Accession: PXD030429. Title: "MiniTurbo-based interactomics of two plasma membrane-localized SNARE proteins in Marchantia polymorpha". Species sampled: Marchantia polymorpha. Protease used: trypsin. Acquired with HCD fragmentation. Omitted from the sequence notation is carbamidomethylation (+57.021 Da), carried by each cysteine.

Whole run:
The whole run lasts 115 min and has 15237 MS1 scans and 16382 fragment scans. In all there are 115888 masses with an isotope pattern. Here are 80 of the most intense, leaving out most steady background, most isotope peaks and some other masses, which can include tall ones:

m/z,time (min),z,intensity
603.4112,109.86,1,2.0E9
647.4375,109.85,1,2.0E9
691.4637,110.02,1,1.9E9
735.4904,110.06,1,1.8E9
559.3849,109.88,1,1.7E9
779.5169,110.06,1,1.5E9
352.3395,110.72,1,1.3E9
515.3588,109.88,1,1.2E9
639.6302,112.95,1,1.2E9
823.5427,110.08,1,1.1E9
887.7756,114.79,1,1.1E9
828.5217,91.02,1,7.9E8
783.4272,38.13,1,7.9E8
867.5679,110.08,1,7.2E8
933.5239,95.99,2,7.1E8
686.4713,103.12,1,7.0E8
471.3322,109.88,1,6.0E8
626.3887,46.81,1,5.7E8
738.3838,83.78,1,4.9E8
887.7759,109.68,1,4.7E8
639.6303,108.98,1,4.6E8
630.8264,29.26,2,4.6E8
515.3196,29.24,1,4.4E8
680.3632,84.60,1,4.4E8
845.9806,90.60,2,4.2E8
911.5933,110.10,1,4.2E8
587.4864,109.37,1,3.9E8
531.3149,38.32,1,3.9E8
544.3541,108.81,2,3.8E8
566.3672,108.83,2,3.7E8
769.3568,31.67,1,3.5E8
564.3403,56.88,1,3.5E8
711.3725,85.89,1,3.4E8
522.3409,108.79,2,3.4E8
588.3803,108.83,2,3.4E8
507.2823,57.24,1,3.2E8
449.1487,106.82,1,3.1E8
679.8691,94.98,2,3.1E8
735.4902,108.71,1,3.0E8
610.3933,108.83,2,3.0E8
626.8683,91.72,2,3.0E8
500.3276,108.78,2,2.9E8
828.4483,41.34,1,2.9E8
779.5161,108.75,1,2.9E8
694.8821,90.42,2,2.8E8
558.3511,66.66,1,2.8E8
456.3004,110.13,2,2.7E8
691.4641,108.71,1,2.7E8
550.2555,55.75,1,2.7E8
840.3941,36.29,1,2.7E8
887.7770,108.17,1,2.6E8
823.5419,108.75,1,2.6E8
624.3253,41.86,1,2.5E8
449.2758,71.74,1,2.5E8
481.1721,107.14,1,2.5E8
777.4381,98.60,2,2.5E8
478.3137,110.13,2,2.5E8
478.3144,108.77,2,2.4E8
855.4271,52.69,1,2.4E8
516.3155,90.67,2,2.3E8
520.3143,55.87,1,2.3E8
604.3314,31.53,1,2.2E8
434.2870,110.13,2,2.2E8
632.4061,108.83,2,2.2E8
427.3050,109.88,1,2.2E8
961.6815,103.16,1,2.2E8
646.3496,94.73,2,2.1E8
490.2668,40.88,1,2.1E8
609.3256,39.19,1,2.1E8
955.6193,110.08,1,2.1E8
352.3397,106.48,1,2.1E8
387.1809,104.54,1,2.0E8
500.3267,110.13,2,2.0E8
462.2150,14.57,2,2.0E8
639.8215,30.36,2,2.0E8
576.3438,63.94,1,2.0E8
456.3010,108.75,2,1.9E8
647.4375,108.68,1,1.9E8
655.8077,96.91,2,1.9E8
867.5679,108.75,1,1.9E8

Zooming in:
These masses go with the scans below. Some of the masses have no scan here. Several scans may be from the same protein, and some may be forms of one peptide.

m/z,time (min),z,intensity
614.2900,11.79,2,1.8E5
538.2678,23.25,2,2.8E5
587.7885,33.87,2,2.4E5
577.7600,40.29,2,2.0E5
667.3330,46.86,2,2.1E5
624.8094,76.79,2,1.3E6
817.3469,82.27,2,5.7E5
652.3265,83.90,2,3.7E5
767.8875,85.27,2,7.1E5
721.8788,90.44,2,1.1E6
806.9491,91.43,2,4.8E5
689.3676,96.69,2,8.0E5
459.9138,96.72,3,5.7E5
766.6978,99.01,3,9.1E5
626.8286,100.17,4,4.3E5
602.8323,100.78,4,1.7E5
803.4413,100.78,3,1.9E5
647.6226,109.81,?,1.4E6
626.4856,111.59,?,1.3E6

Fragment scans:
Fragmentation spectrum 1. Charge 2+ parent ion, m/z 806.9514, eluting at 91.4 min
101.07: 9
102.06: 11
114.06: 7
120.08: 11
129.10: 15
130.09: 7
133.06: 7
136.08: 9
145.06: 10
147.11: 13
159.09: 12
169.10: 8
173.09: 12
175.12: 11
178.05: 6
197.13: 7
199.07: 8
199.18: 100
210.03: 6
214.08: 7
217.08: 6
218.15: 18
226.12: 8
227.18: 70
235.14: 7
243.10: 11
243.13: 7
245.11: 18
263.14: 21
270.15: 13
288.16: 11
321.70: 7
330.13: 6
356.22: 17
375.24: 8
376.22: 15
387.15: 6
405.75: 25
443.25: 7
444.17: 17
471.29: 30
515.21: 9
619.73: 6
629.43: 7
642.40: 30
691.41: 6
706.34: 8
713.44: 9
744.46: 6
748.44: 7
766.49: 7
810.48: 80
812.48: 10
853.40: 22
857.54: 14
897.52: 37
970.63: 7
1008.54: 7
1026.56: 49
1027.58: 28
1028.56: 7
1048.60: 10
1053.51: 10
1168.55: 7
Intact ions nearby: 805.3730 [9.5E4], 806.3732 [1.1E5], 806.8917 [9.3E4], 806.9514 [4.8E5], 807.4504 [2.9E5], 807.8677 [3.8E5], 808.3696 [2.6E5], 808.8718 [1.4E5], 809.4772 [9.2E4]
Likeliest peptide: [Acetyl]-AESGGAQIIDGKLIAK
Assignment confidence: secure
Assigned peaks:
101.07: 9 = Imm-Q
102.06: 11 = Imm-E
114.06: 7 = b1
120.08: 11 = ?
129.10: 15 = y1-H2O
130.09: 7 = y1-NH3
133.06: 7 = ?
136.08: 9 = ?
145.06: 10 = ?
147.11: 13 = y1
159.09: 12 = ?
169.10: 8 = ?
173.09: 12 = ?
175.12: 11 = ?
178.05: 6 = ?
197.13: 7 = ?
199.07: 8 = ?
199.18: 100 = ?
210.03: 6 = ?
214.08: 7 = ?
217.08: 6 = ?
218.15: 18 = y2
226.12: 8 = ?
227.18: 70 = ?
235.14: 7 = ?
243.10: 11 = b2
243.13: 7 = ?
245.11: 18 = ?
263.14: 21 = ?
270.15: 13 = ?
288.16: 11 = ?
321.70: 7 = ?
330.13: 6 = b3
356.22: 17 = ?
375.24: 8 = ?
376.22: 15 = ?
387.15: 6 = b4
405.75: 25 = ?
443.25: 7 = ?
444.17: 17 = b5
471.29: 30 = ?
515.21: 9 = b6
619.73: 6 = ?
629.43: 7 = y6
642.40: 30 = y13 2+
691.41: 6 = ?
706.34: 8 = ?
713.44: 9 = ?
744.46: 6 = y7
748.44: 7 = ?
766.49: 7 = ?
810.48: 80 = ?
812.48: 10 = ?
853.40: 22 = ?
857.54: 14 = y8
897.52: 37 = ?
970.63: 7 = y9
1008.54: 7 = ?
1026.56: 49 = ?
1027.58: 28 = ?
1028.56: 7 = ?
1048.60: 10 = ?
1053.51: 10 = ?
1168.55: 7 = ?

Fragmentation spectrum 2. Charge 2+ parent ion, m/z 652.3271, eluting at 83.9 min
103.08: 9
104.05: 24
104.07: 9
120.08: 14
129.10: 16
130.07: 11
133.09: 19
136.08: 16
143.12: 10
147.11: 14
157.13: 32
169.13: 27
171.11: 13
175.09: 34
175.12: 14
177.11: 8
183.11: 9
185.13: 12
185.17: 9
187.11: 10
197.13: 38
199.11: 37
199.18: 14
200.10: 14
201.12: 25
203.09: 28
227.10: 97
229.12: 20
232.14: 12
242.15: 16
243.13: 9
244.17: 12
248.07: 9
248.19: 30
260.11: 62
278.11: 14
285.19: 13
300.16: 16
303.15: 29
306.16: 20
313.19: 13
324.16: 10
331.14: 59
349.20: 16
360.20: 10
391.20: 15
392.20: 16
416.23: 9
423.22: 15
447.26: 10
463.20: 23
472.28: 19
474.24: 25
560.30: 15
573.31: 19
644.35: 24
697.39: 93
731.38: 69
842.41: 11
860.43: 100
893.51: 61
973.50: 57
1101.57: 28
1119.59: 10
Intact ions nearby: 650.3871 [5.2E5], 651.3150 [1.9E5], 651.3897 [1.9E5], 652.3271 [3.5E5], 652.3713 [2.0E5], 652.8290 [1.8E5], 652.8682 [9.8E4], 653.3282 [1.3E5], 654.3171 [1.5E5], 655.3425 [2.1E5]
Likeliest peptide: MAGAIESAVNQGR
Assignment confidence: secure
Assigned peaks:
103.08: 9 = ?
104.05: 24 = Imm-M
104.07: 9 = ?
120.08: 14 = ?
129.10: 16 = ?
130.07: 11 = ?
133.09: 19 = ?
136.08: 16 = ?
143.12: 10 = ?
147.11: 14 = ?
157.13: 32 = ?
169.13: 27 = ?
171.11: 13 = ?
175.09: 34 = a2
175.12: 14 = y1
177.11: 8 = ?
183.11: 9 = ?
185.13: 12 = ?
185.17: 9 = ?
187.11: 10 = ?
197.13: 38 = ?
199.11: 37 = ?
199.18: 14 = ?
200.10: 14 = internal AGA
201.12: 25 = ?
203.09: 28 = b2
227.10: 97 = ?
229.12: 20 = ?
232.14: 12 = y2
242.15: 16 = internal GAI
243.13: 9 = ?
244.17: 12 = ?
248.07: 9 = ?
248.19: 30 = ?
260.11: 62 = b3
278.11: 14 = ?
285.19: 13 = ?
300.16: 16 = ?
303.15: 29 = a4
306.16: 20 = ?
313.19: 13 = internal AGAI
324.16: 10 = ?
331.14: 59 = b4
349.20: 16 = ?
360.20: 10 = y3
391.20: 15 = ?
392.20: 16 = ?
416.23: 9 = ?
423.22: 15 = ?
447.26: 10 = ?
463.20: 23 = ?
472.28: 19 = ?
474.24: 25 = y4
560.30: 15 = ?
573.31: 19 = y5
644.35: 24 = y6
697.39: 93 = ?
731.38: 69 = y7
842.41: 11 = y8-H2O
860.43: 100 = y8
893.51: 61 = ?
973.50: 57 = y9
1101.57: 28 = y11
1119.59: 10 = ?

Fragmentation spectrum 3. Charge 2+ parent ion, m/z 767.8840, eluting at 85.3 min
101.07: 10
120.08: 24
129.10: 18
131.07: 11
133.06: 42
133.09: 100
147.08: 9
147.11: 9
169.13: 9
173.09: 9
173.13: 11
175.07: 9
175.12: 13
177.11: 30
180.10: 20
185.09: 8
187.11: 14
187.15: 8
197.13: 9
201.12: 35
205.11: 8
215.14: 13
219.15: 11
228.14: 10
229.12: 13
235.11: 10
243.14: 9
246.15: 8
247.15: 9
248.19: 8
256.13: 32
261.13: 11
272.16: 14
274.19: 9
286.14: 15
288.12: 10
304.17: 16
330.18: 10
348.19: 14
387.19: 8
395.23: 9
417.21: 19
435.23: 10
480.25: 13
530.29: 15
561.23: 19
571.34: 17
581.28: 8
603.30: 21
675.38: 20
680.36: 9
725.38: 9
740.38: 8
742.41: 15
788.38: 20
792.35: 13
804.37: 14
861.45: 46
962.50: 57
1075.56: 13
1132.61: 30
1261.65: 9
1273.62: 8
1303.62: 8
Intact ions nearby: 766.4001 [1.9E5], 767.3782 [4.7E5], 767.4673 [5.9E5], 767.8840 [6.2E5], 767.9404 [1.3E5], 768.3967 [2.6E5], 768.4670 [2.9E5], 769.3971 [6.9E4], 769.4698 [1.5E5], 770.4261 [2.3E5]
Likeliest peptide: SSVEGLTGESNLSVR
Assignment confidence: probable
Assigned peaks:
101.07: 10 = ?
120.08: 24 = ?
129.10: 18 = ?
131.07: 11 = ?
133.06: 42 = ?
133.09: 100 = ?
147.08: 9 = a2
147.11: 9 = ?
169.13: 9 = ?
173.09: 9 = ?
173.13: 11 = ?
175.07: 9 = b2
175.12: 13 = y1
177.11: 30 = ?
180.10: 20 = ?
185.09: 8 = ?
187.11: 14 = ?
187.15: 8 = ?
197.13: 9 = ?
201.12: 35 = ?
205.11: 8 = ?
215.14: 13 = ?
219.15: 11 = ?
228.14: 10 = ?
229.12: 13 = ?
235.11: 10 = ?
243.14: 9 = ?
246.15: 8 = a3
247.15: 9 = ?
248.19: 8 = ?
256.13: 32 = b3-H2O
261.13: 11 = ?
272.16: 14 = internal GLT
274.19: 9 = y2
286.14: 15 = internal VEG
288.12: 10 = internal TGE
304.17: 16 = ?
330.18: 10 = ?
348.19: 14 = ?
387.19: 8 = ?
395.23: 9 = ?
417.21: 19 = ?
435.23: 10 = ?
480.25: 13 = ?
530.29: 15 = ?
561.23: 19 = ?
571.34: 17 = ?
581.28: 8 = ?
603.30: 21 = ?
675.38: 20 = y6
680.36: 9 = ?
725.38: 9 = ?
740.38: 8 = ?
742.41: 15 = ?
788.38: 20 = ?
792.35: 13 = ?
804.37: 14 = ?
861.45: 46 = y8
962.50: 57 = y9
1075.56: 13 = y10
1132.61: 30 = y11
1261.65: 9 = y12
1273.62: 8 = ?
1303.62: 8 = ?

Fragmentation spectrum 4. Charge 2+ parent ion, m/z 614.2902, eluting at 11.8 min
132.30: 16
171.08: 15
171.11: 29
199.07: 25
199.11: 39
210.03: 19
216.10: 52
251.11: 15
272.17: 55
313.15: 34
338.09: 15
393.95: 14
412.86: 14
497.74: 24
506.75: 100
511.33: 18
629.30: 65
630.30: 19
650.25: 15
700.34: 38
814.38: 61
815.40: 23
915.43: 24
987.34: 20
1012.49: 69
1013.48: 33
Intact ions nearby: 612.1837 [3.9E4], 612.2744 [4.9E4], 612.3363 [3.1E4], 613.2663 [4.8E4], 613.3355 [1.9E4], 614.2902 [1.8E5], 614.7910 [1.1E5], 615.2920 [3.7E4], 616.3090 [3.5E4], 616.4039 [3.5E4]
Likeliest peptide: TNPTNAGGNEPR
Assignment confidence: secure
Assigned peaks:
132.30: 16 = ?
171.08: 15 = ?
171.11: 29 = internal PT-CO
199.07: 25 = b2-NH3
199.11: 39 = internal PT
210.03: 19 = ?
216.10: 52 = b2
251.11: 15 = ?
272.17: 55 = y2
313.15: 34 = b3
338.09: 15 = ?
393.95: 14 = ?
412.86: 14 = ?
497.74: 24 = y10-H2O 2+
506.75: 100 = y10 2+
511.33: 18 = ?
629.30: 65 = y6
630.30: 19 = ?
650.25: 15 = ?
700.34: 38 = y7
814.38: 61 = y8
815.40: 23 = ?
915.43: 24 = y9
987.34: 20 = ?
1012.49: 69 = y10
1013.48: 33 = ?

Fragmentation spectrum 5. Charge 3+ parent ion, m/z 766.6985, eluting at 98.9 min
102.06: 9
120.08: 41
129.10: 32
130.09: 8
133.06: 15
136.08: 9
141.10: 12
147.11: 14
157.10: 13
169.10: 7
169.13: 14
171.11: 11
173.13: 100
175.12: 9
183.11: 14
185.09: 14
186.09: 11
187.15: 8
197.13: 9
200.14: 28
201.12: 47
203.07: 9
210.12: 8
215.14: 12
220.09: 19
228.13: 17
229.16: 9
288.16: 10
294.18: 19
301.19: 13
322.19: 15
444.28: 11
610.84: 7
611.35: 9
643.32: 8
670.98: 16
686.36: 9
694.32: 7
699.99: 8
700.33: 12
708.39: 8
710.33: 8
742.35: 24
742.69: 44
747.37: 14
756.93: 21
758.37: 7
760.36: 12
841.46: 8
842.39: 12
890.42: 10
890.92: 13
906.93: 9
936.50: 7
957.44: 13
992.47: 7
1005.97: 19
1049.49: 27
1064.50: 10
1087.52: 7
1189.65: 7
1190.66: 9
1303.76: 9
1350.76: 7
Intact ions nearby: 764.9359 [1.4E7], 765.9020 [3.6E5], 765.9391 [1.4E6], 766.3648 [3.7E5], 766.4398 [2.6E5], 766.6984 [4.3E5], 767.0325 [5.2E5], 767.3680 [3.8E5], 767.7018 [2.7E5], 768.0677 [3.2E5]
Likeliest peptide: SISPTEEELSRMDDSVVEFK
Assignment confidence: probable
Assigned peaks:
102.06: 9 = Imm-E
120.08: 41 = Imm-F
129.10: 32 = y1-H2O
130.09: 8 = y1-NH3
133.06: 15 = ?
136.08: 9 = ?
141.10: 12 = ?
147.11: 14 = y1
157.10: 13 = ?
169.10: 7 = ?
169.13: 14 = ?
171.11: 11 = ?
173.13: 100 = a2
175.12: 9 = ?
183.11: 14 = b2-H2O
185.09: 14 = ?
186.09: 11 = ?
187.15: 8 = ?
197.13: 9 = ?
200.14: 28 = ?
201.12: 47 = b2
203.07: 9 = ?
210.12: 8 = ?
215.14: 12 = ?
220.09: 19 = ?
228.13: 17 = ?
229.16: 9 = ?
288.16: 10 = b3
294.18: 19 = y2
301.19: 13 = ?
322.19: 15 = ?
444.28: 11 = ?
610.84: 7 = ?
611.35: 9 = ?
643.32: 8 = ?
670.98: 16 = y17 3+
686.36: 9 = ?
694.32: 7 = ?
699.99: 8 = y18 3+
700.33: 12 = ?
708.39: 8 = y6
710.33: 8 = ?
742.35: 24 = ?
742.69: 44 = ?
747.37: 14 = ?
756.93: 21 = ?
758.37: 7 = ?
760.36: 12 = ?
841.46: 8 = ?
842.39: 12 = y14 2+
890.42: 10 = ?
890.92: 13 = ?
906.93: 9 = y15 2+
936.50: 7 = ?
957.44: 13 = y16 2+
992.47: 7 = ?
1005.97: 19 = y17 2+
1049.49: 27 = y18 2+
1064.50: 10 = ?
1087.52: 7 = ?
1189.65: 7 = ?
1190.66: 9 = ?
1303.76: 9 = ?
1350.76: 7 = ?

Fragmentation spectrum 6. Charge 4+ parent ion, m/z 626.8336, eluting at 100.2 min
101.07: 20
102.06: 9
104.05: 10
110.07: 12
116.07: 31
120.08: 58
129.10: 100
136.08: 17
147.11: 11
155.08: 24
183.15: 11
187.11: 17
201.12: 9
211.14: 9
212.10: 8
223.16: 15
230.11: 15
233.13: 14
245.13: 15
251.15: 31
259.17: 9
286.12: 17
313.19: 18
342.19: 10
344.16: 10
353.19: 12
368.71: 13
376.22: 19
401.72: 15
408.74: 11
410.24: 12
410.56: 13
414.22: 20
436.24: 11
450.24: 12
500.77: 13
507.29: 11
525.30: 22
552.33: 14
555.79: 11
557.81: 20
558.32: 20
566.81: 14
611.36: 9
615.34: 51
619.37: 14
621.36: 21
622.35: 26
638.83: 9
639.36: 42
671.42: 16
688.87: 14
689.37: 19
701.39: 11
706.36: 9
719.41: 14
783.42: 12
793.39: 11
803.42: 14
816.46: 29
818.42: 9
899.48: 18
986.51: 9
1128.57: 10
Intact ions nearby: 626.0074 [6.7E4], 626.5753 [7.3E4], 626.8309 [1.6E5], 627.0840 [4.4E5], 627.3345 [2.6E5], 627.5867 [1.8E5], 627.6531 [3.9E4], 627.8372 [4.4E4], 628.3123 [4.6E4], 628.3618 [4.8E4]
Likeliest peptide: ANRPLSPYTQFPGMKPPPPPSKP
Assignment confidence: secure
Assigned peaks:
101.07: 20 = Imm-Q
102.06: 9 = ?
104.05: 10 = Imm-M
110.07: 12 = ?
116.07: 31 = y1
120.08: 58 = Imm-F
129.10: 100 = ?
136.08: 17 = Imm-Y
147.11: 11 = ?
155.08: 24 = internal PG
183.15: 11 = internal PL-CO
187.11: 17 = ?
201.12: 9 = internal LS
211.14: 9 = internal PL
212.10: 8 = internal TQ-H2O
223.16: 15 = ?
230.11: 15 = internal TQ
233.13: 14 = ?
245.13: 15 = internal FP
251.15: 31 = ?
259.17: 9 = ?
286.12: 17 = internal PGM
313.19: 18 = y3-H2O
342.19: 10 = b3
344.16: 10 = ?
353.19: 12 = ?
368.71: 13 = b7 2+
376.22: 19 = ?
401.72: 15 = ?
408.74: 11 = y8 2+
410.24: 12 = y4-H2O
410.56: 13 = y12 3+
414.22: 20 = internal PGMK
436.24: 11 = ?
450.24: 12 = b8 2+
500.77: 13 = b9 2+
507.29: 11 = y5-H2O
525.30: 22 = y5
552.33: 14 = b5
555.79: 11 = b10-H2O 2+
557.81: 20 = y11-H2O 2+
558.32: 20 = y11-H2O 2+ 13C
566.81: 14 = y11 2+
611.36: 9 = a6
615.34: 51 = y12 2+
619.37: 14 = ?
621.36: 21 = b6-H2O
622.35: 26 = y6
638.83: 9 = ?
639.36: 42 = b6
671.42: 16 = ?
688.87: 14 = y13 2+
689.37: 19 = y19 3+
701.39: 11 = y7-H2O
706.36: 9 = b13-H2O 2+
719.41: 14 = y7
783.42: 12 = ?
793.39: 11 = ?
803.42: 14 = y15 2+
816.46: 29 = y8
818.42: 9 = ?
899.48: 18 = b8
986.51: 9 = ?
1128.57: 10 = ?

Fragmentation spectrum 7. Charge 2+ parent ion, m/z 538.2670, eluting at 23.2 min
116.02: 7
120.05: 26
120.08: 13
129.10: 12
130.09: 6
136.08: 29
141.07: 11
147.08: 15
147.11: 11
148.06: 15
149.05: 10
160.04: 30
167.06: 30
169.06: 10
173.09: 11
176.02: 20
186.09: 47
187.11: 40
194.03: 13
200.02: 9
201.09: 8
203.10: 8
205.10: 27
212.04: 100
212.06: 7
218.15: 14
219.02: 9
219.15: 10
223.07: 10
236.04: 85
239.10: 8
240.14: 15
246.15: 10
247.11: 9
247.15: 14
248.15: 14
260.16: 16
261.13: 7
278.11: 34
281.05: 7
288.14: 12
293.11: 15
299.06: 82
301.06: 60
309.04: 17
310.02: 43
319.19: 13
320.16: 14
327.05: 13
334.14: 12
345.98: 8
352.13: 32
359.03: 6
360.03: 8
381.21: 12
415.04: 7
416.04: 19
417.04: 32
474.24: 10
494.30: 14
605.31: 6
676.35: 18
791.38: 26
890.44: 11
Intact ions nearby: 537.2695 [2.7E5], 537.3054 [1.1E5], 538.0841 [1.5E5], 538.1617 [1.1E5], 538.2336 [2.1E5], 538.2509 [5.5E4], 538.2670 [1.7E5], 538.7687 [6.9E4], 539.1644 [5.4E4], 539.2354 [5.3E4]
Likeliest peptide: ANVDATEVEK
Assignment confidence: probable
Assigned peaks:
116.02: 7 = ?
120.05: 26 = ?
120.08: 13 = ?
129.10: 12 = y1-H2O
130.09: 6 = y1-NH3
136.08: 29 = ?
141.07: 11 = ?
147.08: 15 = ?
147.11: 11 = y1
148.06: 15 = ?
149.05: 10 = ?
160.04: 30 = ?
167.06: 30 = ?
169.06: 10 = b2-NH3
173.09: 11 = ?
176.02: 20 = ?
186.09: 47 = b2
187.11: 40 = ?
194.03: 13 = ?
200.02: 9 = ?
201.09: 8 = ?
203.10: 8 = ?
205.10: 27 = ?
212.04: 100 = ?
212.06: 7 = ?
218.15: 14 = ?
219.02: 9 = ?
219.15: 10 = ?
223.07: 10 = ?
236.04: 85 = ?
239.10: 8 = ?
240.14: 15 = ?
246.15: 10 = ?
247.11: 9 = ?
247.15: 14 = ?
248.15: 14 = ?
260.16: 16 = ?
261.13: 7 = ?
278.11: 34 = ?
281.05: 7 = ?
288.14: 12 = ?
293.11: 15 = ?
299.06: 82 = ?
301.06: 60 = ?
309.04: 17 = ?
310.02: 43 = ?
319.19: 13 = ?
320.16: 14 = ?
327.05: 13 = ?
334.14: 12 = ?
345.98: 8 = ?
352.13: 32 = ?
359.03: 6 = ?
360.03: 8 = ?
381.21: 12 = ?
415.04: 7 = ?
416.04: 19 = ?
417.04: 32 = ?
474.24: 10 = ?
494.30: 14 = ?
605.31: 6 = y5
676.35: 18 = y6
791.38: 26 = y7
890.44: 11 = y8

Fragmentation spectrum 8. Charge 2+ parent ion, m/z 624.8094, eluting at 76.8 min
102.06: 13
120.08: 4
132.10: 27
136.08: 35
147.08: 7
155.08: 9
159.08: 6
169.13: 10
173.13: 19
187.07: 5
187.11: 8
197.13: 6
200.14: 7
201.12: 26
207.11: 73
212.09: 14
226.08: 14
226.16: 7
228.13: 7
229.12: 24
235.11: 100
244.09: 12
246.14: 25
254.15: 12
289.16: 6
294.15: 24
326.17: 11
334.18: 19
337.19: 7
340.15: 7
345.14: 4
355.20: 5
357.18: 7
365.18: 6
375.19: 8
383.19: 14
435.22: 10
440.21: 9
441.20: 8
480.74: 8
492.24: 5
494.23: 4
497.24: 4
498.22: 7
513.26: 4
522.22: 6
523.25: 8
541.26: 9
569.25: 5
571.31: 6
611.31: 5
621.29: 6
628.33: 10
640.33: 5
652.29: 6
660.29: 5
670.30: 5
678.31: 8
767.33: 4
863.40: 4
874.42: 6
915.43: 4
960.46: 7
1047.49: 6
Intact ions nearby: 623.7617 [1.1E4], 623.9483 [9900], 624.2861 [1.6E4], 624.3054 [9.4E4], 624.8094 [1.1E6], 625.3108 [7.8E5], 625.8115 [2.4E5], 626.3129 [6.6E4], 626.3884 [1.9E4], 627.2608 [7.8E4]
Likeliest peptide: SISPTEEELSR via the M+1 peak
Assignment confidence: uncertain
Assigned peaks:
102.06: 13 = Imm-E
120.08: 4 = ?
132.10: 27 = ?
136.08: 35 = ?
147.08: 7 = ?
155.08: 9 = ?
159.08: 6 = ?
169.13: 10 = ?
173.13: 19 = a2
187.07: 5 = ?
187.11: 8 = ?
197.13: 6 = ?
200.14: 7 = ?
201.12: 26 = b2
207.11: 73 = ?
212.09: 14 = ?
226.08: 14 = ?
226.16: 7 = ?
228.13: 7 = ?
229.12: 24 = ?
235.11: 100 = ?
244.09: 12 = ?
246.14: 25 = ?
254.15: 12 = ?
289.16: 6 = ?
294.15: 24 = ?
326.17: 11 = ?
334.18: 19 = ?
337.19: 7 = ?
340.15: 7 = ?
345.14: 4 = ?
355.20: 5 = ?
357.18: 7 = ?
365.18: 6 = ?
375.19: 8 = ?
383.19: 14 = ?
435.22: 10 = ?
440.21: 9 = ?
441.20: 8 = ?
480.74: 8 = y8 2+
492.24: 5 = ?
494.23: 4 = ?
497.24: 4 = ?
498.22: 7 = ?
513.26: 4 = ?
522.22: 6 = ?
523.25: 8 = ?
541.26: 9 = ?
569.25: 5 = ?
571.31: 6 = ?
611.31: 5 = ?
621.29: 6 = ?
628.33: 10 = ?
640.33: 5 = ?
652.29: 6 = ?
660.29: 5 = ?
670.30: 5 = ?
678.31: 8 = ?
767.33: 4 = ?
863.40: 4 = y7
874.42: 6 = ?
915.43: 4 = ?
960.46: 7 = y8
1047.49: 6 = y9

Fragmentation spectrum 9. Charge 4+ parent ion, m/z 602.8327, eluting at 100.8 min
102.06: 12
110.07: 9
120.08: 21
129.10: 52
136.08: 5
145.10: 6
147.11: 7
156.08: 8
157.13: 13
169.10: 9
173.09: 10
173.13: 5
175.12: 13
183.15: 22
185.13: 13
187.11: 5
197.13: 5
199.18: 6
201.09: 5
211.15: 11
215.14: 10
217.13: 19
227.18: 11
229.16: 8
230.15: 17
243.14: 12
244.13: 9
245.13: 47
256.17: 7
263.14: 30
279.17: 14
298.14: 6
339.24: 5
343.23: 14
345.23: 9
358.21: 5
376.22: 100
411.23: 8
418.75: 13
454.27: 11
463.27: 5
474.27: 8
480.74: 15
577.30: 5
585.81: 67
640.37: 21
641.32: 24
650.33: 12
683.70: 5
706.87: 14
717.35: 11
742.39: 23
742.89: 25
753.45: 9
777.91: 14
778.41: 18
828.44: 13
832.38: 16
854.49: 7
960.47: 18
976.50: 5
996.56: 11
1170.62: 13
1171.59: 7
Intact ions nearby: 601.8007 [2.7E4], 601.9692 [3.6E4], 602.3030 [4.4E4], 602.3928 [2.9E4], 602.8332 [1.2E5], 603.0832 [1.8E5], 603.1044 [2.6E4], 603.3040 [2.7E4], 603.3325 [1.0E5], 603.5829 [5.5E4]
Likeliest peptide: TKIPAELTAALEPIKDNEEAVR
Assignment confidence: secure
Assigned peaks:
102.06: 12 = Imm-E
110.07: 9 = ?
120.08: 21 = ?
129.10: 52 = ?
136.08: 5 = ?
145.10: 6 = internal TA-CO
147.11: 7 = ?
156.08: 8 = ?
157.13: 13 = internal AL-CO
169.10: 9 = internal PA
173.09: 10 = internal TA
173.13: 5 = ?
175.12: 13 = y1
183.15: 22 = internal IP-CO
185.13: 13 = internal AL
187.11: 5 = ?
197.13: 5 = internal LT-H2O
199.18: 6 = ?
201.09: 5 = internal AE
211.15: 11 = internal IP
215.14: 10 = internal LT
217.13: 19 = ?
227.18: 11 = ?
229.16: 8 = ?
230.15: 17 = b2
243.14: 12 = internal EL
244.13: 9 = internal KD
245.13: 47 = ?
256.17: 7 = b5 2+
263.14: 30 = ?
279.17: 14 = ?
298.14: 6 = internal PAE
339.24: 5 = internal KIP
343.23: 14 = b3
345.23: 9 = y3
358.21: 5 = ?
376.22: 100 = ?
411.23: 8 = internal IPAE
418.75: 13 = b8-H2O 2+
454.27: 11 = b9-H2O 2+
463.27: 5 = b9 2+
474.27: 8 = y4
480.74: 15 = y8 2+
577.30: 5 = y10-NH3 2+
585.81: 67 = y10 2+
640.37: 21 = b6
641.32: 24 = y11-H2O 2+
650.33: 12 = y11 2+
683.70: 5 = ?
706.87: 14 = y12 2+
717.35: 11 = y6
742.39: 23 = y13 2+
742.89: 25 = y13 2+ 13C
753.45: 9 = b7
777.91: 14 = y14 2+
778.41: 18 = y14 2+ 13C
828.44: 13 = y15 2+
832.38: 16 = y7
854.49: 7 = b8
960.47: 18 = y8
976.50: 5 = y18-NH3 2+
996.56: 11 = b10
1170.62: 13 = y10
1171.59: 7 = ?

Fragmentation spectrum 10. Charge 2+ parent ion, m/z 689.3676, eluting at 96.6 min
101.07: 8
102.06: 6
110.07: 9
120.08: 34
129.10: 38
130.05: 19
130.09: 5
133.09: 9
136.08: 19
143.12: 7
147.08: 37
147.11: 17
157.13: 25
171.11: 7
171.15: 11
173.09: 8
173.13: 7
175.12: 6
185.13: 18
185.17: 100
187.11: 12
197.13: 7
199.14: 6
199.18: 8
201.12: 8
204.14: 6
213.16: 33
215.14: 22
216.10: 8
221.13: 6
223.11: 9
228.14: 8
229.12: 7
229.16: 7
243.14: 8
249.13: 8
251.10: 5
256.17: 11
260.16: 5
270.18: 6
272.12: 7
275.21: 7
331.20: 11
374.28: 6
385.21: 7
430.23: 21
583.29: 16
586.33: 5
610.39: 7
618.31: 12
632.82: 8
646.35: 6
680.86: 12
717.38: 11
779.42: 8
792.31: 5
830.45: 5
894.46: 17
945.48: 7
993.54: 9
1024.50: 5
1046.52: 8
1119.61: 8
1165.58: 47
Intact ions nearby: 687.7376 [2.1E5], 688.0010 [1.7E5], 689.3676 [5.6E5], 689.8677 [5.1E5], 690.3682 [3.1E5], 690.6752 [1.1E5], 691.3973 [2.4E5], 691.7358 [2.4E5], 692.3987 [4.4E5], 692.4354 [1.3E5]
Likeliest peptide: LVGDVDFEEVKK
Assignment confidence: secure
Assigned peaks:
101.07: 8 = ?
102.06: 6 = Imm-E
110.07: 9 = ?
120.08: 34 = Imm-F
129.10: 38 = y1-H2O
130.05: 19 = ?
130.09: 5 = y1-NH3
133.09: 9 = ?
136.08: 19 = ?
143.12: 7 = ?
147.08: 37 = ?
147.11: 17 = y1
157.13: 25 = ?
171.11: 7 = ?
171.15: 11 = ?
173.09: 8 = ?
173.13: 7 = ?
175.12: 6 = ?
185.13: 18 = ?
185.17: 100 = a2
187.11: 12 = ?
197.13: 7 = ?
199.14: 6 = ?
199.18: 8 = ?
201.12: 8 = ?
204.14: 6 = ?
213.16: 33 = b2
215.14: 22 = ?
216.10: 8 = ?
221.13: 6 = ?
223.11: 9 = ?
228.14: 8 = ?
229.12: 7 = ?
229.16: 7 = ?
243.14: 8 = ?
249.13: 8 = ?
251.10: 5 = ?
256.17: 11 = ?
260.16: 5 = ?
270.18: 6 = b3
272.12: 7 = internal VGD
275.21: 7 = y2
331.20: 11 = ?
374.28: 6 = y3
385.21: 7 = b4
430.23: 21 = ?
583.29: 16 = y10 2+
586.33: 5 = ?
610.39: 7 = ?
618.31: 12 = ?
632.82: 8 = y11 2+
646.35: 6 = ?
680.86: 12 = prec-NH3 2+
717.38: 11 = ?
779.42: 8 = y6
792.31: 5 = ?
830.45: 5 = ?
894.46: 17 = y7
945.48: 7 = ?
993.54: 9 = y8
1024.50: 5 = ?
1046.52: 8 = ?
1119.61: 8 = ?
1165.58: 47 = y10

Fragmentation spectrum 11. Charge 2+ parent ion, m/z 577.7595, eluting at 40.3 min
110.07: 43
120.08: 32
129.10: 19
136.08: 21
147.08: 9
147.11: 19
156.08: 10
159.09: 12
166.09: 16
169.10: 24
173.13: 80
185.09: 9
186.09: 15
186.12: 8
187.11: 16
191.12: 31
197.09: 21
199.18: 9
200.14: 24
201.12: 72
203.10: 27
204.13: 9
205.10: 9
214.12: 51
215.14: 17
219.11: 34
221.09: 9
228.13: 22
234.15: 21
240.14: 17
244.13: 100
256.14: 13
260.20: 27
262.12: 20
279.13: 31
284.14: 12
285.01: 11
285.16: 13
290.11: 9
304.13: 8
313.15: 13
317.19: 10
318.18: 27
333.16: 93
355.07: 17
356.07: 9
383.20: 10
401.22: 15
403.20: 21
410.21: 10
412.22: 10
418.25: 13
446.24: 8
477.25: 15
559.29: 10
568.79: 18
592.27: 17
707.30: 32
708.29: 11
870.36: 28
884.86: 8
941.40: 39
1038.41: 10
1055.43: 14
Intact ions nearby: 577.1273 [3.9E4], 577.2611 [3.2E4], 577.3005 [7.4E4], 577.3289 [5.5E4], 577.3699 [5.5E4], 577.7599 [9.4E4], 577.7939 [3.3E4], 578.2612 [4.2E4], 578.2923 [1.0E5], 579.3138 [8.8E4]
Likeliest peptide: VNAYDDGWSK
Assignment confidence: secure
Assigned peaks:
110.07: 43 = ?
120.08: 32 = ?
129.10: 19 = y1-H2O
136.08: 21 = Imm-Y
147.08: 9 = ?
147.11: 19 = y1
156.08: 10 = ?
159.09: 12 = Imm-W
166.09: 16 = ?
169.10: 24 = ?
173.13: 80 = ?
185.09: 9 = ?
186.09: 15 = ?
186.12: 8 = a2
187.11: 16 = ?
191.12: 31 = ?
197.09: 21 = b2-NH3
199.18: 9 = ?
200.14: 24 = ?
201.12: 72 = ?
203.10: 27 = ?
204.13: 9 = ?
205.10: 9 = ?
214.12: 51 = b2
215.14: 17 = ?
219.11: 34 = ?
221.09: 9 = ?
228.13: 22 = ?
234.15: 21 = y2
240.14: 17 = ?
244.13: 100 = ?
256.14: 13 = ?
260.20: 27 = ?
262.12: 20 = ?
279.13: 31 = ?
284.14: 12 = ?
285.01: 11 = ?
285.16: 13 = b3
290.11: 9 = ?
304.13: 8 = ?
313.15: 13 = ?
317.19: 10 = ?
318.18: 27 = ?
333.16: 93 = ?
355.07: 17 = ?
356.07: 9 = ?
383.20: 10 = ?
401.22: 15 = ?
403.20: 21 = y3-NH3
410.21: 10 = ?
412.22: 10 = ?
418.25: 13 = ?
446.24: 8 = ?
477.25: 15 = y4
559.29: 10 = ?
568.79: 18 = ?
592.27: 17 = y5
707.30: 32 = y6
708.29: 11 = ?
870.36: 28 = y7
884.86: 8 = ?
941.40: 39 = y8
1038.41: 10 = y9-NH3
1055.43: 14 = y9

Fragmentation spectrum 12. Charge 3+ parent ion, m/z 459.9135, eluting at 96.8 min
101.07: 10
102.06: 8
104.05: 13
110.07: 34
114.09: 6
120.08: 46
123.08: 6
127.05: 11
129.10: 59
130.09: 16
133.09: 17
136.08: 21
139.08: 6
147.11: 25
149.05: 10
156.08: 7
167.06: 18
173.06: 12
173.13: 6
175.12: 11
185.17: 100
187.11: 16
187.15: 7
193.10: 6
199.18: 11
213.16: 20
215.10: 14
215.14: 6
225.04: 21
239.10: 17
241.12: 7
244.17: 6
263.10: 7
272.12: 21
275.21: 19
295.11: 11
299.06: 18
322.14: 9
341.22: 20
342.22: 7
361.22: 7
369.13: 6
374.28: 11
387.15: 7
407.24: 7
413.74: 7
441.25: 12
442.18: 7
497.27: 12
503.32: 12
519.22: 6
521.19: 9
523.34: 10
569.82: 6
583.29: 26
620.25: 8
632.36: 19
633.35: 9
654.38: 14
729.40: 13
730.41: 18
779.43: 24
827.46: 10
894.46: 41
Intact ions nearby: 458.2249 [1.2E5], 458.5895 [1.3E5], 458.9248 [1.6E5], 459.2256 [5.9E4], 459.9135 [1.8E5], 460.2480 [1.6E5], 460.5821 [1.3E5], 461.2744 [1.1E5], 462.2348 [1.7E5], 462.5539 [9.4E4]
The same neutral mass as scan 10, at another charge and at about the same time. The peaks in common include that scan's b2, y1, y2, y3, y6, y7 and y10 2+.
Likeliest peptide: LVGDVDFEEVKK
Assignment confidence: secure
Assigned peaks:
101.07: 10 = ?
102.06: 8 = Imm-E
104.05: 13 = ?
110.07: 34 = ?
114.09: 6 = ?
120.08: 46 = Imm-F
123.08: 6 = ?
127.05: 11 = ?
129.10: 59 = y1-H2O
130.09: 16 = y1-NH3
133.09: 17 = ?
136.08: 21 = ?
139.08: 6 = ?
147.11: 25 = y1
149.05: 10 = ?
156.08: 7 = ?
167.06: 18 = ?
173.06: 12 = ?
173.13: 6 = ?
175.12: 11 = ?
185.17: 100 = a2
187.11: 16 = ?
187.15: 7 = ?
193.10: 6 = ?
199.18: 11 = ?
213.16: 20 = b2
215.10: 14 = ?
215.14: 6 = ?
225.04: 21 = ?
239.10: 17 = ?
241.12: 7 = ?
244.17: 6 = ?
263.10: 7 = ?
272.12: 21 = internal VGD
275.21: 19 = y2
295.11: 11 = ?
299.06: 18 = ?
322.14: 9 = ?
341.22: 20 = ?
342.22: 7 = ?
361.22: 7 = ?
369.13: 6 = ?
374.28: 11 = y3
387.15: 7 = internal GDVD
407.24: 7 = ?
413.74: 7 = ?
441.25: 12 = ?
442.18: 7 = ?
497.27: 12 = y8 2+
503.32: 12 = y4
519.22: 6 = ?
521.19: 9 = internal DFEE
523.34: 10 = ?
569.82: 6 = ?
583.29: 26 = y10 2+
620.25: 8 = ?
632.36: 19 = y5
633.35: 9 = ?
654.38: 14 = ?
729.40: 13 = ?
730.41: 18 = ?
779.43: 24 = y6
827.46: 10 = ?
894.46: 41 = y7

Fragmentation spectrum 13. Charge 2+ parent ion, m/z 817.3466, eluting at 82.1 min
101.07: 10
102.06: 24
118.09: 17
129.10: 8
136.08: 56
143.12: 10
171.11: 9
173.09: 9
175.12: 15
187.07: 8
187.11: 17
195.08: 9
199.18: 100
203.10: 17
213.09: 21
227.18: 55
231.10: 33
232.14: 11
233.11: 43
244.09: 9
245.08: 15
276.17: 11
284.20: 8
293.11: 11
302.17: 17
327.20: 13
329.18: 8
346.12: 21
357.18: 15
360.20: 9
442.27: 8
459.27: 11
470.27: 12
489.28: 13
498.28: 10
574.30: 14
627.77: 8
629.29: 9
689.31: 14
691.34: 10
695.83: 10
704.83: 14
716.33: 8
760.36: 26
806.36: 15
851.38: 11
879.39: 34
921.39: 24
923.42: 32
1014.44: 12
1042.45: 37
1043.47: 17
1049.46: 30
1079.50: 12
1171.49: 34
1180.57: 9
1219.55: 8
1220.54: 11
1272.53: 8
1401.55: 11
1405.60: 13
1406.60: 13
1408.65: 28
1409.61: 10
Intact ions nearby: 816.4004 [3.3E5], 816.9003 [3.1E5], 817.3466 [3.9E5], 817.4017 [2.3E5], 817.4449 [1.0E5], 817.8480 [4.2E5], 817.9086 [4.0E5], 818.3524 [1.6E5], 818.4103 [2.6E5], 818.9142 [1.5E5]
Likeliest peptide: LDRDESYYETEDV
Assignment confidence: secure
Assigned peaks:
101.07: 10 = ?
102.06: 24 = Imm-E
118.09: 17 = y1
129.10: 8 = ?
136.08: 56 = Imm-Y
143.12: 10 = ?
171.11: 9 = ?
173.09: 9 = ?
175.12: 15 = ?
187.07: 8 = ?
187.11: 17 = ?
195.08: 9 = ?
199.18: 100 = ?
203.10: 17 = ?
213.09: 21 = ?
227.18: 55 = ?
231.10: 33 = ?
232.14: 11 = ?
233.11: 43 = y2
244.09: 9 = ?
245.08: 15 = ?
276.17: 11 = ?
284.20: 8 = ?
293.11: 11 = ?
302.17: 17 = ?
327.20: 13 = ?
329.18: 8 = ?
346.12: 21 = internal TED
357.18: 15 = ?
360.20: 9 = ?
442.27: 8 = ?
459.27: 11 = ?
470.27: 12 = ?
489.28: 13 = ?
498.28: 10 = ?
574.30: 14 = ?
627.77: 8 = b10-H2O 2+
629.29: 9 = b5
689.31: 14 = ?
691.34: 10 = ?
695.83: 10 = ?
704.83: 14 = ?
716.33: 8 = b6
760.36: 26 = ?
806.36: 15 = ?
851.38: 11 = ?
879.39: 34 = b7
921.39: 24 = ?
923.42: 32 = ?
1014.44: 12 = ?
1042.45: 37 = b8
1043.47: 17 = ?
1049.46: 30 = ?
1079.50: 12 = ?
1171.49: 34 = b9
1180.57: 9 = ?
1219.55: 8 = ?
1220.54: 11 = ?
1272.53: 8 = b10
1401.55: 11 = ?
1405.60: 13 = y11
1406.60: 13 = y11 13C
1408.65: 28 = ?
1409.61: 10 = ?

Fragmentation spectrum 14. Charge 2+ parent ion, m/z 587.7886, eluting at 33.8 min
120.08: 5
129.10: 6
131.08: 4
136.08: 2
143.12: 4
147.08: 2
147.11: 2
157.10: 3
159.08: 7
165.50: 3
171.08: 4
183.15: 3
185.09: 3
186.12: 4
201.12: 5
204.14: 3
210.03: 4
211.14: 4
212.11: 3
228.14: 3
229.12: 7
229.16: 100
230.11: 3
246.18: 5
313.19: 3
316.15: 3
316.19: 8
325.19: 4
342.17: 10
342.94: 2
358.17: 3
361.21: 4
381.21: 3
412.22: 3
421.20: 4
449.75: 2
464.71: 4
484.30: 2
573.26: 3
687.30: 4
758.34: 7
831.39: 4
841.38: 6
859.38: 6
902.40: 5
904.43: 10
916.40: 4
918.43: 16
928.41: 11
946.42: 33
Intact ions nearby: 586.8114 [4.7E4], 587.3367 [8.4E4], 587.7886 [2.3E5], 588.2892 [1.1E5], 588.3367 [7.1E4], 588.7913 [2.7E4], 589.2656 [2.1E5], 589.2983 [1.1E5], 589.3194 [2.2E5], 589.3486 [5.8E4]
Likeliest peptide: DRTEAGGATSPL
Assignment confidence: probable
Assigned peaks:
120.08: 5 = ?
129.10: 6 = ?
131.08: 4 = ?
136.08: 2 = ?
143.12: 4 = ?
147.08: 2 = ?
147.11: 2 = ?
157.10: 3 = internal SP-CO
159.08: 7 = ?
165.50: 3 = ?
171.08: 4 = ?
183.15: 3 = ?
185.09: 3 = internal SP
186.12: 4 = ?
201.12: 5 = ?
204.14: 3 = ?
210.03: 4 = ?
211.14: 4 = y2-H2O
212.11: 3 = ?
228.14: 3 = ?
229.12: 7 = ?
229.16: 100 = y2
230.11: 3 = internal GAT
246.18: 5 = ?
313.19: 3 = ?
316.15: 3 = ?
316.19: 8 = y3
325.19: 4 = ?
342.17: 10 = ?
342.94: 2 = ?
358.17: 3 = ?
361.21: 4 = ?
381.21: 3 = ?
412.22: 3 = ?
421.20: 4 = b9-H2O 2+
449.75: 2 = ?
464.71: 4 = b10-H2O 2+
484.30: 2 = ?
573.26: 3 = b5
687.30: 4 = b7
758.34: 7 = b8
831.39: 4 = ?
841.38: 6 = b9-H2O
859.38: 6 = b9
902.40: 5 = ?
904.43: 10 = ?
916.40: 4 = ?
918.43: 16 = a10
928.41: 11 = b10-H2O
946.42: 33 = b10

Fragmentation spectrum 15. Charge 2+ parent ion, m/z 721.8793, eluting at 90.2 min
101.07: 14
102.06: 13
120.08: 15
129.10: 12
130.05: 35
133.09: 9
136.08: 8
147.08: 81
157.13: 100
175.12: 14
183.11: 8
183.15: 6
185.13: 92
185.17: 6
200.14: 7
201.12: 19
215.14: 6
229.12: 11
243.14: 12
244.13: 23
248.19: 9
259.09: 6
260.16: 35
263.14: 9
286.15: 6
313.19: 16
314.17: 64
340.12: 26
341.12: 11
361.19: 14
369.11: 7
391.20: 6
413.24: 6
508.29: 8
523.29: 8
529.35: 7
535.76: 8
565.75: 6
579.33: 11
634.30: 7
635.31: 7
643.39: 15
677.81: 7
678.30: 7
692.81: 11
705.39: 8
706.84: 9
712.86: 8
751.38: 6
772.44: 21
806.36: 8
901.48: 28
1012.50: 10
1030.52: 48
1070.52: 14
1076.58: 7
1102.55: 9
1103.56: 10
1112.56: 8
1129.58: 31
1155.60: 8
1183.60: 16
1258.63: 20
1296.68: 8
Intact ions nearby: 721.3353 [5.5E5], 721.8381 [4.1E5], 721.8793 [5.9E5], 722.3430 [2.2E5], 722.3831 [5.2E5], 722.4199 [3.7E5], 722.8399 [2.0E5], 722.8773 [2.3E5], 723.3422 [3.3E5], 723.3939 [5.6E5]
Likeliest peptide: AIEVEEENRILQ
Assignment confidence: secure
Assigned peaks:
101.07: 14 = Imm-Q
102.06: 13 = Imm-E
120.08: 15 = ?
129.10: 12 = ?
130.05: 35 = y1-NH3
133.09: 9 = ?
136.08: 8 = ?
147.08: 81 = y1
157.13: 100 = a2
175.12: 14 = ?
183.11: 8 = ?
183.15: 6 = ?
185.13: 92 = b2
185.17: 6 = ?
200.14: 7 = ?
201.12: 19 = internal EV-CO
215.14: 6 = ?
229.12: 11 = internal EV
243.14: 12 = y2-NH3
244.13: 23 = ?
248.19: 9 = ?
259.09: 6 = internal EE
260.16: 35 = y2
263.14: 9 = ?
286.15: 6 = ?
313.19: 16 = ?
314.17: 64 = b3
340.12: 26 = ?
341.12: 11 = ?
361.19: 14 = ?
369.11: 7 = ?
391.20: 6 = ?
413.24: 6 = b4
508.29: 8 = ?
523.29: 8 = ?
529.35: 7 = y4
535.76: 8 = b9 2+
565.75: 6 = ?
579.33: 11 = ?
634.30: 7 = ?
635.31: 7 = ?
643.39: 15 = y5
677.81: 7 = ?
678.30: 7 = ?
692.81: 11 = ?
705.39: 8 = ?
706.84: 9 = ?
712.86: 8 = prec-H2O 2+
751.38: 6 = ?
772.44: 21 = y6
806.36: 8 = ?
901.48: 28 = y7
1012.50: 10 = y8-H2O
1030.52: 48 = y8
1070.52: 14 = b9
1076.58: 7 = ?
1102.55: 9 = ?
1103.56: 10 = ?
1112.56: 8 = y9-NH3
1129.58: 31 = y9
1155.60: 8 = a10
1183.60: 16 = b10
1258.63: 20 = y10
1296.68: 8 = b11

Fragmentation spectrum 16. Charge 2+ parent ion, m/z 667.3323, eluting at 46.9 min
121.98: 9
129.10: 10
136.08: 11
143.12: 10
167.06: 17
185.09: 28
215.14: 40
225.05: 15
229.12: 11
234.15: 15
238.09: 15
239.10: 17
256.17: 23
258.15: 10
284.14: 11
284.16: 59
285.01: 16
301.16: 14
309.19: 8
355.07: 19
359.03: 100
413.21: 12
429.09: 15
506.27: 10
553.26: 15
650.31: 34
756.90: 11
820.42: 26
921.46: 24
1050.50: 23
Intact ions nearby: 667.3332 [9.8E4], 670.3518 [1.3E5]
Likeliest peptide: [Acetyl]-AAVETGLGSSGQSK
Assignment confidence: probable
Assigned peaks:
121.98: 9 = ?
129.10: 10 = y1-H2O
136.08: 11 = ?
143.12: 10 = ?
167.06: 17 = ?
185.09: 28 = b2
215.14: 40 = ?
225.05: 15 = ?
229.12: 11 = internal VE
234.15: 15 = y2
238.09: 15 = ?
239.10: 17 = ?
256.17: 23 = a3
258.15: 10 = ?
284.14: 11 = ?
284.16: 59 = b3
285.01: 16 = ?
301.16: 14 = ?
309.19: 8 = ?
355.07: 19 = ?
359.03: 100 = ?
413.21: 12 = b4
429.09: 15 = ?
506.27: 10 = ?
553.26: 15 = b6-H2O
650.31: 34 = y7
756.90: 11 = ?
820.42: 26 = y9
921.46: 24 = y10
1050.50: 23 = y11

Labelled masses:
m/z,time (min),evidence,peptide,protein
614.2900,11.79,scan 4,TNPTNAGGNEPR,HTH La-type RNA-binding domain-containing protein (A0A176VHF9)
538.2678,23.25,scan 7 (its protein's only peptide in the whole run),ANVDATEVEK,DUF647 domain-containing protein (A0A176VFG0) (rests on one peptide)
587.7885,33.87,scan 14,DRTEAGGATSPL,HTH La-type RNA-binding domain-containing protein (A0A176VHF9)
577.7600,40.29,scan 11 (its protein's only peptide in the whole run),VNAYDDGWSK,DUF1118 domain-containing protein (A0A176WNR3) (rests on one peptide)
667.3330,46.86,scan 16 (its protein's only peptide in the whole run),[Acetyl]-AAVETGLGSSGQSK,MSP domain-containing protein (A0A176VWD1) (rests on one peptide)
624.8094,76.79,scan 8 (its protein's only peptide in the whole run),SISPTEEELSR via the M+1 peak (only a guess),"Elongator complex protein 1 (A0A176VFX7), if the peptide is right (rests on one peptide)"
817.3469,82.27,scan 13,LDRDESYYETEDV,Uncharacterized protein (A0A2R6XMF2)
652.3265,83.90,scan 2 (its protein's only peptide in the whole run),MAGAIESAVNQGR,Uncharacterized protein (A0A176VYW6) (rests on one peptide)
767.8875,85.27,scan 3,SSVEGLTGESNLSVR,HTH La-type RNA-binding domain-containing protein (A0A176VHF9)
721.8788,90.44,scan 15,AIEVEEENRILQ,Uncharacterized protein (A0A2R6XMF2)
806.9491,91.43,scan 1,[Acetyl]-AESGGAQIIDGKLIAK,Uncharacterized protein (A0A176WIM3)
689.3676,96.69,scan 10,LVGDVDFEEVKK,Uncharacterized protein (A0A176WIM3)
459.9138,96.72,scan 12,LVGDVDFEEVKK,Uncharacterized protein (A0A176WIM3)
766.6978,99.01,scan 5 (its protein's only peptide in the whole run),SISPTEEELSRMDDSVVEFK,Elongator complex protein 1 (A0A176VFX7) (rests on one peptide)
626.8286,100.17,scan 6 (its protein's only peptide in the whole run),ANRPLSPYTQFPGMKPPPPPSKP,Rhodanese domain-containing protein (A0A176W7L3) (rests on one peptide)
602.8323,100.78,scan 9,TKIPAELTAALEPIKDNEEAVR,methylenetetrahydrofolate reductase (NADH) (A0A176VGK9)
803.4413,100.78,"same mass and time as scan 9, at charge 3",TKIPAELTAALEPIKDNEEAVR,methylenetetrahydrofolate reductase (NADH) (A0A176VGK9)
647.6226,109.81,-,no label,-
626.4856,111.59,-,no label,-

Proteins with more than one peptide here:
- Scans 1, 10 and 12: 2 peptides of Uncharacterized protein (AXG93_673s1540, A0A176WIM3). These scans cover residues 2-17 and 252-263 of its 299 residues.
- Scans 3, 4 and 14: 3 peptides of HTH La-type RNA-binding domain-containing protein (AXG93_3932s1120, A0A176VHF9). These scans cover residues 369-380, 677-691 and 1259-1270 of its 1289 residues.
- Scans 13 and 15: 2 peptides of Uncharacterized protein (MARPO_0008s0059, A0A2R6XMF2). These scans cover residues 131-142 and 211-223 of its 223 residues.